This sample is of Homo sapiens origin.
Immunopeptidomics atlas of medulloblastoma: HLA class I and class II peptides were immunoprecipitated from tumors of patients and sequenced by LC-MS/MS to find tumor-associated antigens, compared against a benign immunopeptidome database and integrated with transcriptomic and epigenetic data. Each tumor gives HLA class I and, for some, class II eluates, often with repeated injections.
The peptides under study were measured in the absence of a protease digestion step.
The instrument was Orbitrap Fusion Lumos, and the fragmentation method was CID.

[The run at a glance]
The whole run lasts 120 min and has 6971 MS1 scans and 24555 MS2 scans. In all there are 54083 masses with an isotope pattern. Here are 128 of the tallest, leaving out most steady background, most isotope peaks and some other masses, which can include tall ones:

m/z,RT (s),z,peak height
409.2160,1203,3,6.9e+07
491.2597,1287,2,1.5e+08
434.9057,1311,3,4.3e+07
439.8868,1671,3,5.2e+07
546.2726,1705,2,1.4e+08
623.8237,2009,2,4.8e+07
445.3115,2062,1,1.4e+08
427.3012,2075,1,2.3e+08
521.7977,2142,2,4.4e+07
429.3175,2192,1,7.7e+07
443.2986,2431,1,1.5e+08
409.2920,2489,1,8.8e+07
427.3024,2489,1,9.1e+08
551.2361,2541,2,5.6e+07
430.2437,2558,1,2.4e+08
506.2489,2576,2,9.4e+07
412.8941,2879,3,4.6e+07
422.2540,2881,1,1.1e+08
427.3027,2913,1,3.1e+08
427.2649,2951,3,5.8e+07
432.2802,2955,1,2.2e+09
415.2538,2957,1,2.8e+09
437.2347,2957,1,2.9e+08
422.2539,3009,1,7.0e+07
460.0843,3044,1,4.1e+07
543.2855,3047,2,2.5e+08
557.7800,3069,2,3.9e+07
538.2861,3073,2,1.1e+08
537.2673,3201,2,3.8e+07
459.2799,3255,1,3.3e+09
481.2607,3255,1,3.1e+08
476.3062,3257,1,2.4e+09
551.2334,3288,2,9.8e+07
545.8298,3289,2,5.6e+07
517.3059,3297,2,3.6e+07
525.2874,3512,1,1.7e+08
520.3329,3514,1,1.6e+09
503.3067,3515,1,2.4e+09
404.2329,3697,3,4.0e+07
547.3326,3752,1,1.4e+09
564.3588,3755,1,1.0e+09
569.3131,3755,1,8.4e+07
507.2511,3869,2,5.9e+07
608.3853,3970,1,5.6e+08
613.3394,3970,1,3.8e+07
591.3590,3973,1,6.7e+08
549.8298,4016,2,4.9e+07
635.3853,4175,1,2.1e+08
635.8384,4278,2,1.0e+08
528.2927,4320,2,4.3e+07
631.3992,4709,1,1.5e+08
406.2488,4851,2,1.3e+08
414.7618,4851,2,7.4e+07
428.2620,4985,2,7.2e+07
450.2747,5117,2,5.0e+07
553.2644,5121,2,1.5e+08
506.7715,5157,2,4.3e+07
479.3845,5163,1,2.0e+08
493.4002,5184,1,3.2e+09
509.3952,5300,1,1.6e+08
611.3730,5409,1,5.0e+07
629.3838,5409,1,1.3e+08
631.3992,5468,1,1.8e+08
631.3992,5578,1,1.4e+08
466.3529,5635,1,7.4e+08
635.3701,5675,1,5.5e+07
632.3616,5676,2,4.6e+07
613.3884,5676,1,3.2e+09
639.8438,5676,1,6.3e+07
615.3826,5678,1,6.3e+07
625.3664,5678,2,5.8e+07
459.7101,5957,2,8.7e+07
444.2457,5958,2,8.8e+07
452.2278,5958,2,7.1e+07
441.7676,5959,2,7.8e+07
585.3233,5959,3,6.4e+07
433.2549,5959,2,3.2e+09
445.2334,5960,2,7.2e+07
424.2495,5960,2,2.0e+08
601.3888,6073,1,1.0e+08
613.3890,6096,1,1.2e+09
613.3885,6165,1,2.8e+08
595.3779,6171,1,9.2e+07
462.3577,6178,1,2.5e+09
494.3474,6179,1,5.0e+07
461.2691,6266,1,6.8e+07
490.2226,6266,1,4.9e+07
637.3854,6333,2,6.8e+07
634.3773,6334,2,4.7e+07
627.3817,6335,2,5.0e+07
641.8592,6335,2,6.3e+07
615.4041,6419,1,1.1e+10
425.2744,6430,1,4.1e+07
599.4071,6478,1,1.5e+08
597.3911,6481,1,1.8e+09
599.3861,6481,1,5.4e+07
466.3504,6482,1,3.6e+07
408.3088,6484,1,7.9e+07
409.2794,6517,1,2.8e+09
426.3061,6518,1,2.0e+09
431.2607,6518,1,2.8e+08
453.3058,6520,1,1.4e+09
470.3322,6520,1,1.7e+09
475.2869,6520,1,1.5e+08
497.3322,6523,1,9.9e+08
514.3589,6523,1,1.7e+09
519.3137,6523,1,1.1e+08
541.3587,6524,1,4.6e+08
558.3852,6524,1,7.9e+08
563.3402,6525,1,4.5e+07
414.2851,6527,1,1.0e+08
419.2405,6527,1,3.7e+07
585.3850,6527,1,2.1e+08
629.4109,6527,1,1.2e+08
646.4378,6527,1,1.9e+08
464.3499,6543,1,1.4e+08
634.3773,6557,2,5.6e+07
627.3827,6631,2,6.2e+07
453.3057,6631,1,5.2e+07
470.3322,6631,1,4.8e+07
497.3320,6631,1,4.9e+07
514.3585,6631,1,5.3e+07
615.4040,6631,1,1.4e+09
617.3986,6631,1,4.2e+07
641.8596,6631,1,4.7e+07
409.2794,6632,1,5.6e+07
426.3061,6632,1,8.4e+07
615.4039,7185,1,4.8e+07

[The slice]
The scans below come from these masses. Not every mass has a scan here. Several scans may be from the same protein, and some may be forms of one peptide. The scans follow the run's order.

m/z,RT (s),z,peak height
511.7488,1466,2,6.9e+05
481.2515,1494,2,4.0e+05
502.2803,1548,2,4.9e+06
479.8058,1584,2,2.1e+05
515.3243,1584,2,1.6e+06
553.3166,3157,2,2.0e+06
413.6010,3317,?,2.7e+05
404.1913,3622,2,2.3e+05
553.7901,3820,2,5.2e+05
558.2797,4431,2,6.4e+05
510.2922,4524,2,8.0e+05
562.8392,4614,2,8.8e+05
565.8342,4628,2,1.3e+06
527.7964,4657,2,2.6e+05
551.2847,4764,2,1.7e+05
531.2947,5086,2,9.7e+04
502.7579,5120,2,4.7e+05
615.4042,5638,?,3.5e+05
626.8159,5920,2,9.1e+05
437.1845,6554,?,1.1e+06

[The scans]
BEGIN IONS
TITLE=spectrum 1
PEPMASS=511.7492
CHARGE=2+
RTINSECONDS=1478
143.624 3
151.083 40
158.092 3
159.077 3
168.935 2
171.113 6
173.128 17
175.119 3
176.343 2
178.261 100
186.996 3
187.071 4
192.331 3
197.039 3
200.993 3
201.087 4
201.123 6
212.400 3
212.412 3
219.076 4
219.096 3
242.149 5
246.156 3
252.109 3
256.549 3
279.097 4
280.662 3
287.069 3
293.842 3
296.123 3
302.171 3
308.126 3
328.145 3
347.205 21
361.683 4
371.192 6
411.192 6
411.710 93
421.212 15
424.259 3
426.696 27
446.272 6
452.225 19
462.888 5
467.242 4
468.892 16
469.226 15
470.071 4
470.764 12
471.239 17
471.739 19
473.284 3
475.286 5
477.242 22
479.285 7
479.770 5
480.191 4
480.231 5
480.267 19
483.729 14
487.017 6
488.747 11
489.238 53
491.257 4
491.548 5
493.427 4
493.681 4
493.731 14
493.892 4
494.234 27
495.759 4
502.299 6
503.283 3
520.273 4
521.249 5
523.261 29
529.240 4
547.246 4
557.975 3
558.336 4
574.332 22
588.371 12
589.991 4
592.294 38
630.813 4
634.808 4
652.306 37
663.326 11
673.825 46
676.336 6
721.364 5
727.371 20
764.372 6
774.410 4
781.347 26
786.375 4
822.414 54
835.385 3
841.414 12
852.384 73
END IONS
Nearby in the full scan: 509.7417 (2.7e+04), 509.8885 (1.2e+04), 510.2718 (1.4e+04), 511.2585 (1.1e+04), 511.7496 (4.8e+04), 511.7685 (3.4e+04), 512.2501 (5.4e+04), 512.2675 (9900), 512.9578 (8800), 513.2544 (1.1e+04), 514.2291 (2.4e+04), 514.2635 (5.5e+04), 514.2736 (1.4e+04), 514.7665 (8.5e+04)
Call: VAAEEARNY
Certainty: 0.99
Protein: 5'-3' exoribonuclease 1 (XRN1, Q8IZH2)
Fragment matches:
* 171.113 = b2
* 242.149 = b3
* 279.097 = y2-17
* 296.123 = y2
* 371.192 = b4
* 421.212 = b8^2
* 426.696 = y7^2
* 452.225 = y3
* 523.261 = y4
* 652.306 = y5
* 727.371 = b7
* 781.347 = y6
* 841.414 = b8
* 852.384 = y7

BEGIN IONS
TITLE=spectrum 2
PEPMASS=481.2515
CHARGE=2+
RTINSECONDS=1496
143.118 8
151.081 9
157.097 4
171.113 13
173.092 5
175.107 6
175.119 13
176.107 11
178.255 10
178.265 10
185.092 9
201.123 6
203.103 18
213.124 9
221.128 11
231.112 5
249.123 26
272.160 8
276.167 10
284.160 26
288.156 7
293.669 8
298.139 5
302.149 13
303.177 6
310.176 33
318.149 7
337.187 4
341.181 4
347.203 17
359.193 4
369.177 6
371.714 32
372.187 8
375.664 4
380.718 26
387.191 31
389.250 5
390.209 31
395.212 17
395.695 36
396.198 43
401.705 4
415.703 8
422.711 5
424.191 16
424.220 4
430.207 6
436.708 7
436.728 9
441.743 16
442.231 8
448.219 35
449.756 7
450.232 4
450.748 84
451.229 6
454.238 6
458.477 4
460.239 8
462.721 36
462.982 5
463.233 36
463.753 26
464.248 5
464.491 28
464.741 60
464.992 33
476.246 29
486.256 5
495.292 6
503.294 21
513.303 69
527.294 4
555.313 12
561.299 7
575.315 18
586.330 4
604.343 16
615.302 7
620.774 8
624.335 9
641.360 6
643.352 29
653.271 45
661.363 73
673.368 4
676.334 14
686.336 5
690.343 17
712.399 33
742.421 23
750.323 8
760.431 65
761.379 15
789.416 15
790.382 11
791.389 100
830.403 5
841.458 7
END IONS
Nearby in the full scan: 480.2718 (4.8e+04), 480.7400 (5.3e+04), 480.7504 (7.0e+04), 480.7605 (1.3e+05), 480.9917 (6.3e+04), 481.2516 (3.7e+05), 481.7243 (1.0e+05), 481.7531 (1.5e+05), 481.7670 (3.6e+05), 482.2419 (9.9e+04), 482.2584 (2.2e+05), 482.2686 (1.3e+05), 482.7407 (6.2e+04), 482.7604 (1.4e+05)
Call: AVTDVEATR
Certainty: 0.99
Protein: Copine-1 (CPNE1, Q99829)
Fragment matches:
* 143.118 = a2
* 171.113 = b2
* 175.119 = y1
* 272.160 = b3
* 276.167 = y2
* 347.203 = y3
* 369.177 = b4-18
* 387.191 = b4
* 396.198 = y7^2
* 436.728 = y8-18^2
* 476.246 = y4
* 486.256 = b5
* 575.315 = y5
* 615.302 = b6
* 686.336 = b7
* 690.343 = y6
* 791.389 = y7
Probable second peptide in the scan: TTVGTLSQR/2 at m/z 481.77, with b2 203.103, y2 303.177, b4 359.193, y3 390.209, b5 460.239, y4 503.294, y5 604.343, y6 661.363, y7 760.431

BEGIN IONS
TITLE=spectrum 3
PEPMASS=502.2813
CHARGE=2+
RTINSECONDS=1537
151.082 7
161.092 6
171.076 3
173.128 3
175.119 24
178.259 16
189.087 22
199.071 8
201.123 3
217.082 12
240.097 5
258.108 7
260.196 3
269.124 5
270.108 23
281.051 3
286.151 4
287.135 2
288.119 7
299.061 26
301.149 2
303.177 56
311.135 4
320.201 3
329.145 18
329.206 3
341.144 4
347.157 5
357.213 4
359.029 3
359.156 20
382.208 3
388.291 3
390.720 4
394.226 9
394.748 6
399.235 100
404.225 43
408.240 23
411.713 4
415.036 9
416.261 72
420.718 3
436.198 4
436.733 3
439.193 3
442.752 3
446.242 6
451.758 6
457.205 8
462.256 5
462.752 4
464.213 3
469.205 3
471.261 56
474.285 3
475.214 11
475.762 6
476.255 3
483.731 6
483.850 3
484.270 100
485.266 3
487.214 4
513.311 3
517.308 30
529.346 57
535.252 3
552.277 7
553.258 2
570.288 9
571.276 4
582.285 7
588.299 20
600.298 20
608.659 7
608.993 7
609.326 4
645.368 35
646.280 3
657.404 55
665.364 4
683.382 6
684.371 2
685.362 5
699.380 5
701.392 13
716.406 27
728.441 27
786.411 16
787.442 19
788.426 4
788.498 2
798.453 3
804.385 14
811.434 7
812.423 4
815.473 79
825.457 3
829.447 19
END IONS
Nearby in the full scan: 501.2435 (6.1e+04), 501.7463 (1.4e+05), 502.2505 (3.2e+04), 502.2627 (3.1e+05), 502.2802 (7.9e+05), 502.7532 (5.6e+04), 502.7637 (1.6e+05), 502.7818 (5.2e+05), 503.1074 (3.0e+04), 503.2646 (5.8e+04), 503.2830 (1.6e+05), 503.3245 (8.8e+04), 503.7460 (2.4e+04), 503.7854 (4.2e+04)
Call: TSSAQIIQR
Certainty: 0.99
Protein: RNA-binding protein 7 (RBM7, Q9Y580)
Fragment matches:
* 161.092 = a2
* 171.076 = b2-18
* 175.119 = y1
* 189.087 = b2
* 258.108 = b3-18
* 269.124 = int SAQ-18
* 286.151 = y2-17
* 287.135 = int SAQ
* 303.177 = y2
* 329.145 = b4-18
* 329.206 = y5^2
* 347.157 = b4
* 399.235 = y3-17
* 408.240 = y7^2
* 416.261 = y3
* 442.752 = y8-18^2
* 451.758 = y8^2
* 457.205 = b5-18
* 475.214 = b5
* 529.346 = y4
* 570.288 = b6-18
* 571.276 = b6-17
* 588.299 = b6
* 657.404 = y5
* 728.441 = y6
* 798.453 = y7-17
* 811.434 = b8-18
* 815.473 = y7
* 829.447 = b8
Probable second peptide in the scan: DTAAQITQR/2 at m/z 502.26, with b2 217.082, b3 288.119, b4 359.156, y3 404.225, b5 487.214, y4 517.308, b6 600.298, y5 645.368, y6 716.406, y7 787.442

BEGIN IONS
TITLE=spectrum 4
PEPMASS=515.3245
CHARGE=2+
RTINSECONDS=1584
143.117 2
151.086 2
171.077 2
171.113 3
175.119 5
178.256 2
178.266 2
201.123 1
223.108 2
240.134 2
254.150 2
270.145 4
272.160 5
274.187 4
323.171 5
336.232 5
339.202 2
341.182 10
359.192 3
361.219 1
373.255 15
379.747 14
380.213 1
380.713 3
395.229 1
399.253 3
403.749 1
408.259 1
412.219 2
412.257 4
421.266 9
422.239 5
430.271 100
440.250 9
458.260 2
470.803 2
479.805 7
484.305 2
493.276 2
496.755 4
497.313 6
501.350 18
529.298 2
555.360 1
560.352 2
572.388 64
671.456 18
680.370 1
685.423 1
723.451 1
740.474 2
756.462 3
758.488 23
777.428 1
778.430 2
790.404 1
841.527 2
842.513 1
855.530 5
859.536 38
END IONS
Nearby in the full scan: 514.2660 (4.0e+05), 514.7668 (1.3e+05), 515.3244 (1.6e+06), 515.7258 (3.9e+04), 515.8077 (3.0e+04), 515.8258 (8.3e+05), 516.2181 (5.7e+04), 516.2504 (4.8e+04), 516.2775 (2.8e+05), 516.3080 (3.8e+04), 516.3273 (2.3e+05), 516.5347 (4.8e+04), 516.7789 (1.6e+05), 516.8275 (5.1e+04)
Call: AVTSVAKVVR
Certainty: 0.99
Protein: Interferon alpha-inducible protein 27, mitochondrial (IFI27, P40305)
Fragment matches:
* 143.117 = a2
* 171.113 = b2
* 175.119 = y1
* 201.123 = int VT
* 254.150 = b3-18
* 272.160 = b3
* 274.187 = y2
* 336.232 = y6^2
* 341.182 = b4-18
* 359.192 = b4
* 373.255 = y3
* 379.747 = y7^2
* 421.266 = y8-18^2
* 430.271 = y8^2
* 440.250 = b5-18
* 458.260 = b5
* 470.803 = y9-18^2
* 479.805 = y9^2
* 501.350 = y4
* 529.298 = b6
* 555.360 = y5-17
* 572.388 = y5
* 671.456 = y6
* 740.474 = y7-18
* 756.462 = b8
* 758.488 = y7
* 841.527 = y8-18
* 842.513 = y8-17
* 855.530 = b9
* 859.536 = y8

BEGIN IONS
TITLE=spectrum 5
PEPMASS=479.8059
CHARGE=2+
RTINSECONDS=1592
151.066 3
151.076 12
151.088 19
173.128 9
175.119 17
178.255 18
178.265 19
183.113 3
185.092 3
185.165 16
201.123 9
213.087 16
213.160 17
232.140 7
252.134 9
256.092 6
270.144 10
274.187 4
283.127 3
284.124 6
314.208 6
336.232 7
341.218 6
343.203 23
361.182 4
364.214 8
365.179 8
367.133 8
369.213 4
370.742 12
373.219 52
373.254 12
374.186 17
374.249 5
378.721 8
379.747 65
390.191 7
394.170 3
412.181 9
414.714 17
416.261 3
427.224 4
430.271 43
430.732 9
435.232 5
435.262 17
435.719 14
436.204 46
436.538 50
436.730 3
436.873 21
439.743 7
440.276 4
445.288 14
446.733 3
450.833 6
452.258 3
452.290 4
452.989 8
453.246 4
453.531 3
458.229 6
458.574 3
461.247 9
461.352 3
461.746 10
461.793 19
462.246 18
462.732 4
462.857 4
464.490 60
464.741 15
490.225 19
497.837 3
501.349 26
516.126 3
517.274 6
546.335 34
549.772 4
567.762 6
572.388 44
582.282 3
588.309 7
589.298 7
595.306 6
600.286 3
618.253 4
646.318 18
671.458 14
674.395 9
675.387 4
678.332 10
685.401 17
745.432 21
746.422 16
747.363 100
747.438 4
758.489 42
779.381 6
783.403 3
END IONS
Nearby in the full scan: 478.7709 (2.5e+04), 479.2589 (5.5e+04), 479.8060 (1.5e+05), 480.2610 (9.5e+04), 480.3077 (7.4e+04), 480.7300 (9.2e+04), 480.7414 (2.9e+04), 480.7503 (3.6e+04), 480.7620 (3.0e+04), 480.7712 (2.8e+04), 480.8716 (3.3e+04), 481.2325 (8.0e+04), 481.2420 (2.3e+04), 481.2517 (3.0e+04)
Against scan 4, the neutral mass is about 71.04 Da lighter. Shared peaks include that scan's y3, y4, y5, y6, y6^2, y7, y7^2 and y8^2. Moved by the same mass: scan 4's b3 to 201.123 (b2 here).
Call: VTSVAKVVR
Certainty: 0.99
Protein: Interferon alpha-inducible protein 27, mitochondrial (IFI27, P40305)
Fragment matches:
* 173.128 = a2
* 175.119 = y1
* 183.113 = b2-18
* 201.123 = b2
* 270.144 = b3-18
* 274.187 = y2
* 336.232 = y6^2
* 369.213 = b4-18
* 370.742 = y7-18^2
* 373.254 = y3
* 379.747 = y7^2
* 430.271 = y8^2
* 501.349 = y4
* 572.388 = y5
* 671.458 = y6
* 758.489 = y7

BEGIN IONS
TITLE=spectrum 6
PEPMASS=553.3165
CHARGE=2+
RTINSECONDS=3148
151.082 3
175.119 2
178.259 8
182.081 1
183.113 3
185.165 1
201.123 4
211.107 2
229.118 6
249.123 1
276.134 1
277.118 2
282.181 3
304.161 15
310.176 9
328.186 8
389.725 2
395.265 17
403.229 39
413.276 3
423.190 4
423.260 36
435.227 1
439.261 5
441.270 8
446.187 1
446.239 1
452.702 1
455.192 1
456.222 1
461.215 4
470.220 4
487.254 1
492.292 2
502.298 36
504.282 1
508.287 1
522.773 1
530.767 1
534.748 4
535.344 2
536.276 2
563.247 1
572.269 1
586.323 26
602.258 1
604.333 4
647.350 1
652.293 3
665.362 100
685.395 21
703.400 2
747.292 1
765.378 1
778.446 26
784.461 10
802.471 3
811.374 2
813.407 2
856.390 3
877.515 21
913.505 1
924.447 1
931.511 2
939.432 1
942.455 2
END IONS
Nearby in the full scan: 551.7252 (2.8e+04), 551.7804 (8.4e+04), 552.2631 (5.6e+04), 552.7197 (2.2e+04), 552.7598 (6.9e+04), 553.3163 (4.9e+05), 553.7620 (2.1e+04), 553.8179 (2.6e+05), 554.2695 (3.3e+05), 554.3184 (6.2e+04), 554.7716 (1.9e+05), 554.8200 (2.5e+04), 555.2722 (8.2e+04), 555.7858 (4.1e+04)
Call: EVVIYVVER
Certainty: 0.99
Protein: Nucleoporin p54 (NUP54, Q7Z3B4)
Fragment matches:
* 175.119 = y1
* 201.123 = a2
* 211.107 = b2-18
* 229.118 = b2
* 304.161 = y2
* 310.176 = b3-18
* 328.186 = b3
* 389.725 = y6^2
* 403.229 = y3
* 413.276 = a4
* 423.260 = b4-18
* 439.261 = y7^2
* 441.270 = b4
* 502.298 = y4
* 586.323 = b5-18
* 604.333 = b5
* 647.350 = y5-18
* 665.362 = y5
* 685.395 = b6-18
* 703.400 = b6
* 778.446 = y6
* 784.461 = b7-18
* 802.471 = b7
* 877.515 = y7
* 913.505 = b8-18
* 931.511 = b8

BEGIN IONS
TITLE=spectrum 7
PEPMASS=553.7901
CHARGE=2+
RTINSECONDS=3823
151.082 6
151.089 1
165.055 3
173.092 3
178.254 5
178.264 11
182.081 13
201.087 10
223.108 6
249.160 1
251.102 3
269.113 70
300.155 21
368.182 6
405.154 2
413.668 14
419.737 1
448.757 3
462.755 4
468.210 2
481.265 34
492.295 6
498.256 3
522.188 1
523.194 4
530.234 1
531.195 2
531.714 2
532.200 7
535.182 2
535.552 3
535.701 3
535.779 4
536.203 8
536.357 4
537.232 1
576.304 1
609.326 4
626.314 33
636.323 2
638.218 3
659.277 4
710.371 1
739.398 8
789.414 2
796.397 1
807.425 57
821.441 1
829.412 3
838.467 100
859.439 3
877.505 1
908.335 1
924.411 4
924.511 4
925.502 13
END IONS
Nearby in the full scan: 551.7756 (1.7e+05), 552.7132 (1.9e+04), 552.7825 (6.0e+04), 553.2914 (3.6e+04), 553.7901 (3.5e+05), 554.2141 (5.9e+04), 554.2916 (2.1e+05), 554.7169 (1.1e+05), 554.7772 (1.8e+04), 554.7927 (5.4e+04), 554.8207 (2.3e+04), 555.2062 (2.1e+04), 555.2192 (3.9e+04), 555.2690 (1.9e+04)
Call: AEVPTQLVSY
Certainty: 0.99
Protein: Copine-1 (CPNE1, Q99829)
Fragment matches:
* 173.092 = a2
* 182.081 = y1
* 201.087 = b2
* 251.102 = y2-18
* 269.113 = y2
* 300.155 = b3
* 368.182 = y3
* 481.265 = y4
* 498.256 = b5
* 609.326 = y5
* 626.314 = b6
* 710.371 = y6
* 739.398 = b7
* 789.414 = y7-18
* 807.425 = y7
* 821.441 = b8-17
* 838.467 = b8
* 925.502 = b9

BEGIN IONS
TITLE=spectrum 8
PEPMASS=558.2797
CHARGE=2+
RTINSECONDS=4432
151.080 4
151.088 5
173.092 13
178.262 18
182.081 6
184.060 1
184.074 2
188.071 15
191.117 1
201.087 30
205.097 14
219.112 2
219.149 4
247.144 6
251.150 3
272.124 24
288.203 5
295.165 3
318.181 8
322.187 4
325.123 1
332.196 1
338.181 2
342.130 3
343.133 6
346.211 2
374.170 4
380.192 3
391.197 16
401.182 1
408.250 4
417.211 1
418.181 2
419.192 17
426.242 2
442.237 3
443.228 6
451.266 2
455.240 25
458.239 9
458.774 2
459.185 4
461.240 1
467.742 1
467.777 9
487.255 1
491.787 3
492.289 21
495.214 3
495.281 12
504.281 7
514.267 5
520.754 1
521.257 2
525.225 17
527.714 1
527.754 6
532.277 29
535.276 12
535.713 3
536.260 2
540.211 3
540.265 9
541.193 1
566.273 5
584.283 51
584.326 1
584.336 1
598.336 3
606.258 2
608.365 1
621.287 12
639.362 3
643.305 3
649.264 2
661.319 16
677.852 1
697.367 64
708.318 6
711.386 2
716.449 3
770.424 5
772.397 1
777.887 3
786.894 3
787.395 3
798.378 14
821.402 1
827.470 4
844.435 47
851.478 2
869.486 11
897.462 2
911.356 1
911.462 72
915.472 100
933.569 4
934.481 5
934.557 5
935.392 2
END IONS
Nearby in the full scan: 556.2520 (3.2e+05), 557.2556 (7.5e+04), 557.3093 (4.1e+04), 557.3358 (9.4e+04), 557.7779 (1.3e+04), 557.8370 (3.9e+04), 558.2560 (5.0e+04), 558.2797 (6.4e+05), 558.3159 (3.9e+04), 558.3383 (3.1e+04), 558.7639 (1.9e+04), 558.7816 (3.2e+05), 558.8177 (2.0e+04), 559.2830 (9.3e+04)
Call: AEAFLEHLW
Certainty: 0.99
Protein: RNA polymerase I-specific transcription initiation factor RRN3 (RRN3, Q9NYV6) (or a close relative)
Fragment matches:
* 173.092 = a2
* 191.117 = int AF-28
* 201.087 = b2
* 205.097 = y1
* 219.112 = int AF
* 251.150 = int HL
* 272.124 = b3
* 318.181 = y2
* 332.196 = int AFL
* 380.192 = int LEH
* 391.197 = a4
* 401.182 = b4-18
* 419.192 = b4
* 455.240 = y3
* 458.239 = y7^2
* 461.240 = int EAFL
* 504.281 = a5
* 514.267 = b5-18
* 532.277 = b5
* 566.273 = y4-18
* 584.283 = y4
* 643.305 = b6-18
* 661.319 = b6
* 697.367 = y5
* 798.378 = b7
* 844.435 = y6
* 897.462 = y7-18
* 911.462 = b8
* 915.472 = y7
Probable second peptide in the scan: VFVATFLRY/2 at m/z 558.32, with y1 182.081, b2 247.144, y2 338.181, b3 346.211, y3 451.266, y4 598.336, y6 770.424, y7 869.486, b8 934.557

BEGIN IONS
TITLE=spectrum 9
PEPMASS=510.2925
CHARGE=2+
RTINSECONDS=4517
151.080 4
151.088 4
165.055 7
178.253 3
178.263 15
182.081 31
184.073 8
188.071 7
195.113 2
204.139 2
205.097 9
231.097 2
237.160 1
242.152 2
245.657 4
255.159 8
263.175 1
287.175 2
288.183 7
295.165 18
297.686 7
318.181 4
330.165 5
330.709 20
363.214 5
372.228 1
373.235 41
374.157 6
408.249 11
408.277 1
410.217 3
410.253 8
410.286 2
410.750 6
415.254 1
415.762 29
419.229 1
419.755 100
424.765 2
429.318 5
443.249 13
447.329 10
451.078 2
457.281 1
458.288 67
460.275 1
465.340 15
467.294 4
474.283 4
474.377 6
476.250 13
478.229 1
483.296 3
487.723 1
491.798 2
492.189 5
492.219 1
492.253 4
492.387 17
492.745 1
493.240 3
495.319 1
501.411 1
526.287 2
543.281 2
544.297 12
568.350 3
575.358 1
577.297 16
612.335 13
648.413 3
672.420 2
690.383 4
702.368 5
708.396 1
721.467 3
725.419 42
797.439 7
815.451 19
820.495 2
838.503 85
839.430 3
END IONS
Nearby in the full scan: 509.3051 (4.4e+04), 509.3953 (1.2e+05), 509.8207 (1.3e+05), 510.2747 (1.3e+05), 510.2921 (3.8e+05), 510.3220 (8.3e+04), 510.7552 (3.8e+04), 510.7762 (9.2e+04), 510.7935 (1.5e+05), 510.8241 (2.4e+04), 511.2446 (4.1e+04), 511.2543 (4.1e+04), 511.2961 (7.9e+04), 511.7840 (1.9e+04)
Call: IDVQVGLLY
Certainty: 0.30
Other candidates: LQAADILLY (confidence 0.25); another sequence or form (confidence 0.45)
More than one peptide fits the precursor and some of the fragments.
Fragment matches under the best match:
* 182.081 = y1
* 295.165 = y2
* 408.249 = y3
* 612.335 = b6
* 708.396 = b7-17
* 725.419 = b7
* 820.495 = b8-18
* 838.503 = b8
Probable second peptide in the scan: TEVITGTLW/2 at m/z 510.27, with y1 205.097, b2 231.097, y2 318.181, b3 330.165, y3 419.229, b4 443.249, y4 476.250, b5 544.297, y5 577.297, y6 690.383, b7 702.368, b8 815.451

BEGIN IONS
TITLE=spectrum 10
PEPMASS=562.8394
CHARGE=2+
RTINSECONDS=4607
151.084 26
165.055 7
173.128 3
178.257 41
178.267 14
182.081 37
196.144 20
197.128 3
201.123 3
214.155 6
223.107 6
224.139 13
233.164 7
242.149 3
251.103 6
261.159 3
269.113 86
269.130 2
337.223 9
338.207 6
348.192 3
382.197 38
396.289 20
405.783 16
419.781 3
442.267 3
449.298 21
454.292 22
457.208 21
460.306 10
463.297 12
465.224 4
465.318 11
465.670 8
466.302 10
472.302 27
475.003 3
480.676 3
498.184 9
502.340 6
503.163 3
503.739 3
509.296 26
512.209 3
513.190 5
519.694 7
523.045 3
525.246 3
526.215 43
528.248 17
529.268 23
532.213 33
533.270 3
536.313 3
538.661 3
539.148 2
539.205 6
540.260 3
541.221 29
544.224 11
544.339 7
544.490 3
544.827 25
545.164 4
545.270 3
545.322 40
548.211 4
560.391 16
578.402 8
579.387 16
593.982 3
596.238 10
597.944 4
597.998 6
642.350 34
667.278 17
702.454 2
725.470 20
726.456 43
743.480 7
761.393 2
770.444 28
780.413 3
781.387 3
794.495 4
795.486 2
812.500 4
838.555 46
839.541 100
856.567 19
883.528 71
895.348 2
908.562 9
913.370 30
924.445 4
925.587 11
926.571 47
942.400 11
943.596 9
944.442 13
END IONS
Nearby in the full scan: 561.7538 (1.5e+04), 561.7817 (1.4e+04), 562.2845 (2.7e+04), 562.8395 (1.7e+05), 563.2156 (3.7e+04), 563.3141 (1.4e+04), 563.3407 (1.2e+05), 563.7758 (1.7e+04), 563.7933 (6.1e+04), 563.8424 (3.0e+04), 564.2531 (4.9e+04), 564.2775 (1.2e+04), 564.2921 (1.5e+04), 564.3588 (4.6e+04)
Call: QILKLFLSY
Certainty: 0.99
Protein: Prenylcysteine oxidase 1 (PCYOX1, Q9UHG3)
Fragment matches:
* 173.128 = int LS-28
* 182.081 = y1
* 201.123 = int LS
* 214.155 = a2
* 224.139 = b2-18
* 233.164 = b4-18^2
* 242.149 = b2
* 251.103 = y2-18
* 261.159 = int LF
* 269.113 = y2
* 337.223 = b3-18
* 338.207 = b3-17
* 348.192 = int FLS
* 382.197 = y3
* 419.781 = b7-18^2
* 442.267 = y7^2
* 463.297 = b8-18^2
* 465.318 = b4-18
* 466.302 = b4-17
* 472.302 = b8^2
* 502.340 = int LKLF
* 529.268 = y4
* 578.402 = b5-18
* 579.387 = b5-17
* 642.350 = y5
* 725.470 = b6-18
* 726.456 = b6-17
* 743.480 = b6
* 770.444 = y6
* 838.555 = b7-18
* 839.541 = b7-17
* 856.567 = b7
* 883.528 = y7
* 925.587 = b8-18
* 926.571 = b8-17
* 943.596 = b8

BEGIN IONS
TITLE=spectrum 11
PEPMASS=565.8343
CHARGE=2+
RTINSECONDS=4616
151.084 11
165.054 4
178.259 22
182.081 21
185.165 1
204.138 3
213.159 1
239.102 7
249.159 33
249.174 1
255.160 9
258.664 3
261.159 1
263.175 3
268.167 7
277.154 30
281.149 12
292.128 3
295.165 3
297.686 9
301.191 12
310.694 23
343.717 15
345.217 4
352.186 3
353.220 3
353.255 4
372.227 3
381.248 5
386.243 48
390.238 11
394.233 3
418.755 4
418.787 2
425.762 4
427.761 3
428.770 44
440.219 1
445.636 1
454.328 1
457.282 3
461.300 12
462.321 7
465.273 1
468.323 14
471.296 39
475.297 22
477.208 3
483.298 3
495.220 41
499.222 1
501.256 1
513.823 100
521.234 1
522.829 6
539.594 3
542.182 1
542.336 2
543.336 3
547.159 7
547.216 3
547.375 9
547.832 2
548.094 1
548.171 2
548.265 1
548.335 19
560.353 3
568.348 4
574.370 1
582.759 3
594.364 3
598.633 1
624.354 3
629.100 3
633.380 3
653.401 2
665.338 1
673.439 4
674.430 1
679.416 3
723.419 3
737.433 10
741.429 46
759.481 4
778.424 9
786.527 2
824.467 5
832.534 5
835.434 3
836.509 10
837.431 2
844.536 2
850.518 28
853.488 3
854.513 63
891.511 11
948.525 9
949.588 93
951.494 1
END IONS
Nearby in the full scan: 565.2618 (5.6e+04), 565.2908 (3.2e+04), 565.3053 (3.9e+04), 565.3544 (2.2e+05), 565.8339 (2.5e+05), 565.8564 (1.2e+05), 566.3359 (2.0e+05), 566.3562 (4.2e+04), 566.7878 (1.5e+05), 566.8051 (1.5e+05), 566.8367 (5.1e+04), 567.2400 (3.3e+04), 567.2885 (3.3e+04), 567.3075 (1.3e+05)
Call: YLLPHILVY
Certainty: 0.99
Protein: Serine/threonine-protein kinase ATR (ATR, Q13535)
Fragment matches:
* 182.081 = y1
* 249.159 = a2
* 277.154 = b2
* 281.149 = y2
* 372.227 = b3-18
* 390.238 = b3
* 394.233 = y3
* 425.762 = b7^2
* 427.761 = y7^2
* 475.297 = b8^2
* 560.353 = int PHILV
* 624.354 = b5
* 737.433 = b6
* 741.429 = y6
* 850.518 = b7
* 854.513 = y7
* 949.588 = b8

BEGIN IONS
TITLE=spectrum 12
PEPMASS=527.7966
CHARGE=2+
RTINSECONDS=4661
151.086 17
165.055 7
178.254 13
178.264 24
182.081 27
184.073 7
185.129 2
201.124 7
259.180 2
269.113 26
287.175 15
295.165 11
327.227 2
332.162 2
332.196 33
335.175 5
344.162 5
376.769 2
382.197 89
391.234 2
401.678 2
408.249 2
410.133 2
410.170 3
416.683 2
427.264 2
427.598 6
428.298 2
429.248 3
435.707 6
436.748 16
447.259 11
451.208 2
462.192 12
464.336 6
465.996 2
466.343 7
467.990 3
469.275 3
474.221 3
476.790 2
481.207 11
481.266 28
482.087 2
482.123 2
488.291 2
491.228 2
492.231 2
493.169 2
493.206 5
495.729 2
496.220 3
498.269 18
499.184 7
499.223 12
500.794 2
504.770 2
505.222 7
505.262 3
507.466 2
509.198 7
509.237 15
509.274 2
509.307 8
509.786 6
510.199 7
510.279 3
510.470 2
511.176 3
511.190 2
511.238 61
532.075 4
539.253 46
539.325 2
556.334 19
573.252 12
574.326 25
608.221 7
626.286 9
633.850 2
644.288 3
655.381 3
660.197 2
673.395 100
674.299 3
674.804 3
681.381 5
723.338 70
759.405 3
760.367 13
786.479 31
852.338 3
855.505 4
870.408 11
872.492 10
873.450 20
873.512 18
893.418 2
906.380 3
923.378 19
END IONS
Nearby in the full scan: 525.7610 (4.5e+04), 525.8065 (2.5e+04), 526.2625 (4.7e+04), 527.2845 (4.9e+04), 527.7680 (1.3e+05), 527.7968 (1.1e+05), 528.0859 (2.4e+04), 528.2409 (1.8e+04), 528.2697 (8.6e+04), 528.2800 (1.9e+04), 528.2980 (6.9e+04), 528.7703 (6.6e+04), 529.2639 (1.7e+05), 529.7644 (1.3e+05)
Call: ILM(ox)SLVLSY
Certainty: 0.99
Protein: RNA polymerase I-specific transcription initiation factor RRN3 (RRN3, Q9NYV6)
Fragment matches:
* 182.081 = y1
* 269.113 = y2
* 382.197 = y3
* 481.266 = y4
* 574.326 = b5
* 655.381 = b6-18
* 673.395 = b6
* 681.381 = y6
* 786.479 = b7
* 855.505 = b8-18
* 873.512 = b8
Probable second peptide in the scan: AIFPSPM(ox)LY/2 at m/z 527.77, with b2 185.129, y2 295.165, b3 332.196, b4 429.248, y4 539.253, y5 626.286, y6 723.338, b7 760.367, y7 870.408, b8 873.450

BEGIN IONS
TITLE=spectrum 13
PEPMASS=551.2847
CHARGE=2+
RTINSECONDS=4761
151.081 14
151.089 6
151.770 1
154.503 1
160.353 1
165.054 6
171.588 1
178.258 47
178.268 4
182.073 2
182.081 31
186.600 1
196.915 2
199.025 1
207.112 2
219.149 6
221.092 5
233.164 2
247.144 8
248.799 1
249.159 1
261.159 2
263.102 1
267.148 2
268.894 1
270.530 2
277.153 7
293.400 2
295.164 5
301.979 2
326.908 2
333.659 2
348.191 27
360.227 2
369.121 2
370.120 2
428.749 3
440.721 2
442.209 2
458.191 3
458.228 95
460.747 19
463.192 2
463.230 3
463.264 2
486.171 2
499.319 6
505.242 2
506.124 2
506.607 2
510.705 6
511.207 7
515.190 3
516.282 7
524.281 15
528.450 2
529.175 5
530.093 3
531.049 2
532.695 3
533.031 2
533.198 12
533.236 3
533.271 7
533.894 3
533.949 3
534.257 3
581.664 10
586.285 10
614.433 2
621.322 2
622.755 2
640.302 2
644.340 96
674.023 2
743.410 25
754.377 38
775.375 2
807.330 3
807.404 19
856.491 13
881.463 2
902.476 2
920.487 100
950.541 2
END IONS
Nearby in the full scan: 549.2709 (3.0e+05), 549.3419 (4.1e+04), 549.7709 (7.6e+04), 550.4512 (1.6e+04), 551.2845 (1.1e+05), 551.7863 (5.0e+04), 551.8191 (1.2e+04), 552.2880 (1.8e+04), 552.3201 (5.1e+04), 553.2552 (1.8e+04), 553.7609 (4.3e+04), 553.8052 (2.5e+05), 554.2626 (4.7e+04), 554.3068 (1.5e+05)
Call: FLSPAQYLY
Certainty: 0.99
Protein: Nuclear protein MDM1 (MDM1, Q8TC05)
Fragment matches:
* 182.081 = y1
* 233.164 = a2
* 261.159 = b2
* 277.153 = y2-18
* 295.164 = y2
* 348.191 = b3
* 458.228 = y3
* 516.282 = b5
* 586.285 = y4
* 640.302 = y5-17
* 644.340 = b6
* 754.377 = y6
* 807.404 = b7
* 902.476 = b8-18
* 920.487 = b8

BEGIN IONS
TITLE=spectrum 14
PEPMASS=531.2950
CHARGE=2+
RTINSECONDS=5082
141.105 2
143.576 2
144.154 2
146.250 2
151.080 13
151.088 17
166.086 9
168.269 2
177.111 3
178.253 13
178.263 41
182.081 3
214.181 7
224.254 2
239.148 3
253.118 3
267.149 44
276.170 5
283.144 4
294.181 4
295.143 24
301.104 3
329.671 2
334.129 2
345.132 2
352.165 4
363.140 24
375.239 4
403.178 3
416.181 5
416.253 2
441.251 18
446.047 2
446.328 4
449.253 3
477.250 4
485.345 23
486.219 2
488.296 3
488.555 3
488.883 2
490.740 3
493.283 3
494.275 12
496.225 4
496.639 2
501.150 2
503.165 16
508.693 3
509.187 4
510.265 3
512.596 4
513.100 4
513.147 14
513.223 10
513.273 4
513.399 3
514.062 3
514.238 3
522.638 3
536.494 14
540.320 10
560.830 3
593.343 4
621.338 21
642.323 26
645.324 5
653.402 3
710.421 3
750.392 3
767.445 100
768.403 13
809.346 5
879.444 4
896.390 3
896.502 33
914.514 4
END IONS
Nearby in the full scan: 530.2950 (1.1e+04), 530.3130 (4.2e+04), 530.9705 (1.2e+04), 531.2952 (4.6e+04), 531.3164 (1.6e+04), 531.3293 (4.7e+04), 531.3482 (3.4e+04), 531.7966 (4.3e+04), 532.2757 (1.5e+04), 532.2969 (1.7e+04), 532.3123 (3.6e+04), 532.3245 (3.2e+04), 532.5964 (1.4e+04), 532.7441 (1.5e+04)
Call: FFGGLVFKF
Certainty: 0.99
Protein: Transmembrane protein 50A (TMEM50A, O95807)
Fragment matches:
* 166.086 = y1
* 267.149 = a2
* 276.170 = y2-18
* 294.181 = y2
* 295.143 = b2
* 352.165 = b3
* 375.239 = int VFK
* 441.251 = y3
* 540.320 = y4
* 593.343 = a6
* 621.338 = b6
* 653.402 = y5
* 710.421 = y6
* 750.392 = b7-18
* 767.445 = y7
* 768.403 = b7
* 896.502 = b8
* 914.514 = y8

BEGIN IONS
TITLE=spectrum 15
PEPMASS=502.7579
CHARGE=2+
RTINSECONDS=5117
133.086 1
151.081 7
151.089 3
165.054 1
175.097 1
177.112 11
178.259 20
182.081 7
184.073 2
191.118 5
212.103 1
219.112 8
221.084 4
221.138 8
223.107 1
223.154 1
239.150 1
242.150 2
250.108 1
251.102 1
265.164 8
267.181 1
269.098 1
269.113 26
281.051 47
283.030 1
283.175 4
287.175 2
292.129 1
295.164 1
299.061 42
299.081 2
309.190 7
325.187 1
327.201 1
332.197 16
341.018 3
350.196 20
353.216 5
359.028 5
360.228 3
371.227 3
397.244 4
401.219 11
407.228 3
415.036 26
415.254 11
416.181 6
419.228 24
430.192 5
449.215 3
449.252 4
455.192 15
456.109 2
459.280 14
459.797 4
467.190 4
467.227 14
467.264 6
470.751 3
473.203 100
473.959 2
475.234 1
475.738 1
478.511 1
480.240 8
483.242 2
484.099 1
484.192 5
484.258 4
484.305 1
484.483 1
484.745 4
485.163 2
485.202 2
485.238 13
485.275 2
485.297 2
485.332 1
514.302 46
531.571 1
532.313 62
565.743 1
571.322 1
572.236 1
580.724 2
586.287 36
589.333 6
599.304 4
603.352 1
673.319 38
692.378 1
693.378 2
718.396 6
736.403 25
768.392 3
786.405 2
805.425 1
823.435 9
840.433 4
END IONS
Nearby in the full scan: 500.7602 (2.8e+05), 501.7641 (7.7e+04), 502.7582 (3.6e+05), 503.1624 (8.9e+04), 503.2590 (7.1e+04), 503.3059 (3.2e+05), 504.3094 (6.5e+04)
Call: AFISIGFSY
Certainty: 0.99
Protein: Monocarboxylate transporter 2 (SLC16A7, O60669) (or a close relative)
Fragment matches:
* 182.081 = y1
* 191.118 = a2
* 219.112 = b2
* 251.102 = y2-18
* 269.113 = y2
* 292.129 = int GFS
* 332.197 = b3
* 371.227 = int ISIG
* 401.219 = b4-18
* 416.181 = y3
* 419.228 = b4
* 455.192 = y4-18
* 473.203 = y4
* 514.302 = b5-18
* 532.313 = b5
* 571.322 = b6-18
* 586.287 = y5
* 589.333 = b6
* 673.319 = y6
* 718.396 = b7-18
* 736.403 = b7
* 768.392 = y7-18
* 786.405 = y7
* 805.425 = b8-18
* 823.435 = b8

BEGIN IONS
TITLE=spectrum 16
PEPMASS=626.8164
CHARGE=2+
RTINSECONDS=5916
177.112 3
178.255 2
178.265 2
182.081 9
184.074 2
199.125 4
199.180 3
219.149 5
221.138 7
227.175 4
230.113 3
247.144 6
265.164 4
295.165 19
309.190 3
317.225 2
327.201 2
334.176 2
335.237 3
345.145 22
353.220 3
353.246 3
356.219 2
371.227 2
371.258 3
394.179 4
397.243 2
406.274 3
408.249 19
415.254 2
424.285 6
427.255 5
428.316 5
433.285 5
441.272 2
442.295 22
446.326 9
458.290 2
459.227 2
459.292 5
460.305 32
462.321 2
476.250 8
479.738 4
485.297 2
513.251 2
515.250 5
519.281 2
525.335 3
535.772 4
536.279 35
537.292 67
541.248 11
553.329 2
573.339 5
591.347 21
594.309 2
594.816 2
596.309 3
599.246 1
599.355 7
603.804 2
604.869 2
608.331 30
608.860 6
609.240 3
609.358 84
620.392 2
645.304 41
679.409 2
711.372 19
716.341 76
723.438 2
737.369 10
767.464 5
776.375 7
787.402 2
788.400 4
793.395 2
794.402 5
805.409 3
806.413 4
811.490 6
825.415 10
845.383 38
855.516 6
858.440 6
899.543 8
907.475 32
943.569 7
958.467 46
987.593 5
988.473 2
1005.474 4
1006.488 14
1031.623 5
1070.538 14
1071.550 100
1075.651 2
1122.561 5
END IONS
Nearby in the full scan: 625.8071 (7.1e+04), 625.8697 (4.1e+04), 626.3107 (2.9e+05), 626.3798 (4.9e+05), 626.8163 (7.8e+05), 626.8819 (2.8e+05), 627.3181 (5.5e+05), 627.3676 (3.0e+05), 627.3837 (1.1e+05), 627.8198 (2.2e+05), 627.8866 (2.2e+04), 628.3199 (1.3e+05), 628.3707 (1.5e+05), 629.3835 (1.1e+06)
Call: FVPDWAEILY
Certainty: 0.99
Protein: Spatacsin (SPG11, Q96JI7)
Fragment matches:
* 182.081 = y1
* 199.180 = int IL-28
* 219.149 = a2
* 227.175 = int IL
* 247.144 = b2
* 295.165 = y2
* 356.219 = int EIL
* 408.249 = y3
* 427.255 = int AEIL
* 459.227 = b4
* 519.281 = y4-18
* 537.292 = y4
* 599.246 = int PDWAE
* 608.331 = y5
* 645.304 = b5
* 716.341 = b6
* 794.402 = y6
* 845.383 = b7
* 958.467 = b8
* 988.473 = y8-18
* 1006.488 = y8
* 1071.550 = b9
Probable second peptide in the scan: VFM(ox)FPVGLYY/2 at m/z 626.31, with y2 345.145, b3 394.179, y4 515.250, b4 541.248, y6 711.372, b6 737.369, y7 858.440, b8 907.475, y8 1005.474, b9 1070.538

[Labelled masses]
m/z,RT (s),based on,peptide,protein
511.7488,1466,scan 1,VAAEEARNY,XRN1
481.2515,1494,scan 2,AVTDVEATR,CPNE1
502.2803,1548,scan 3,TSSAQIIQR,RBM7
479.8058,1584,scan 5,VTSVAKVVR,IFI27
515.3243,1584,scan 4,AVTSVAKVVR,IFI27
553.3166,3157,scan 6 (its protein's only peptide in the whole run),EVVIYVVER,NUP54 (rests on one peptide)
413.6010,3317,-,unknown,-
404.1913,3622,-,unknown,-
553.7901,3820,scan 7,AEVPTQLVSY,CPNE1
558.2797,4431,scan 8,AEAFLEHLW,RRN3 (or a close relative)
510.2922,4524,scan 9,IDVQVGLLY (only a guess),-
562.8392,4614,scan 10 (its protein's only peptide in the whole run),QILKLFLSY,PCYOX1 (rests on one peptide)
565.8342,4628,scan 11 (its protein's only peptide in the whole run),YLLPHILVY,ATR (rests on one peptide)
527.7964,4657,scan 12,ILM(ox)SLVLSY,RRN3
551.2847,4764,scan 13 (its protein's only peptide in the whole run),FLSPAQYLY,MDM1 (rests on one peptide)
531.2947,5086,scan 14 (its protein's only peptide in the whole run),FFGGLVFKF,TMEM50A (rests on one peptide)
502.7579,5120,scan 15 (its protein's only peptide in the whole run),AFISIGFSY,SLC16A7 (or a close relative) (rests on one peptide)
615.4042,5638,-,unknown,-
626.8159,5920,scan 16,FVPDWAEILY,SPG11
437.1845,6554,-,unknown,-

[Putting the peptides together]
- Scans 2 and 7: 2 peptides of Copine-1 (CPNE1, Q99829). These scans cover residues 424-432 and 503-512 of its 537 residues.
- Scans 4 and 5: 2 peptides of Interferon alpha-inducible protein 27, mitochondrial (IFI27, P40305). These scans cover residues 10-19 of its 122 residues.
- Scans 8 and 12: 2 peptides of RNA polymerase I-specific transcription initiation factor RRN3 (RRN3, Q9NYV6). These scans cover residues 316-324 and 379-387 of its 651 residues. 1 of the peptides could also come from a close relative.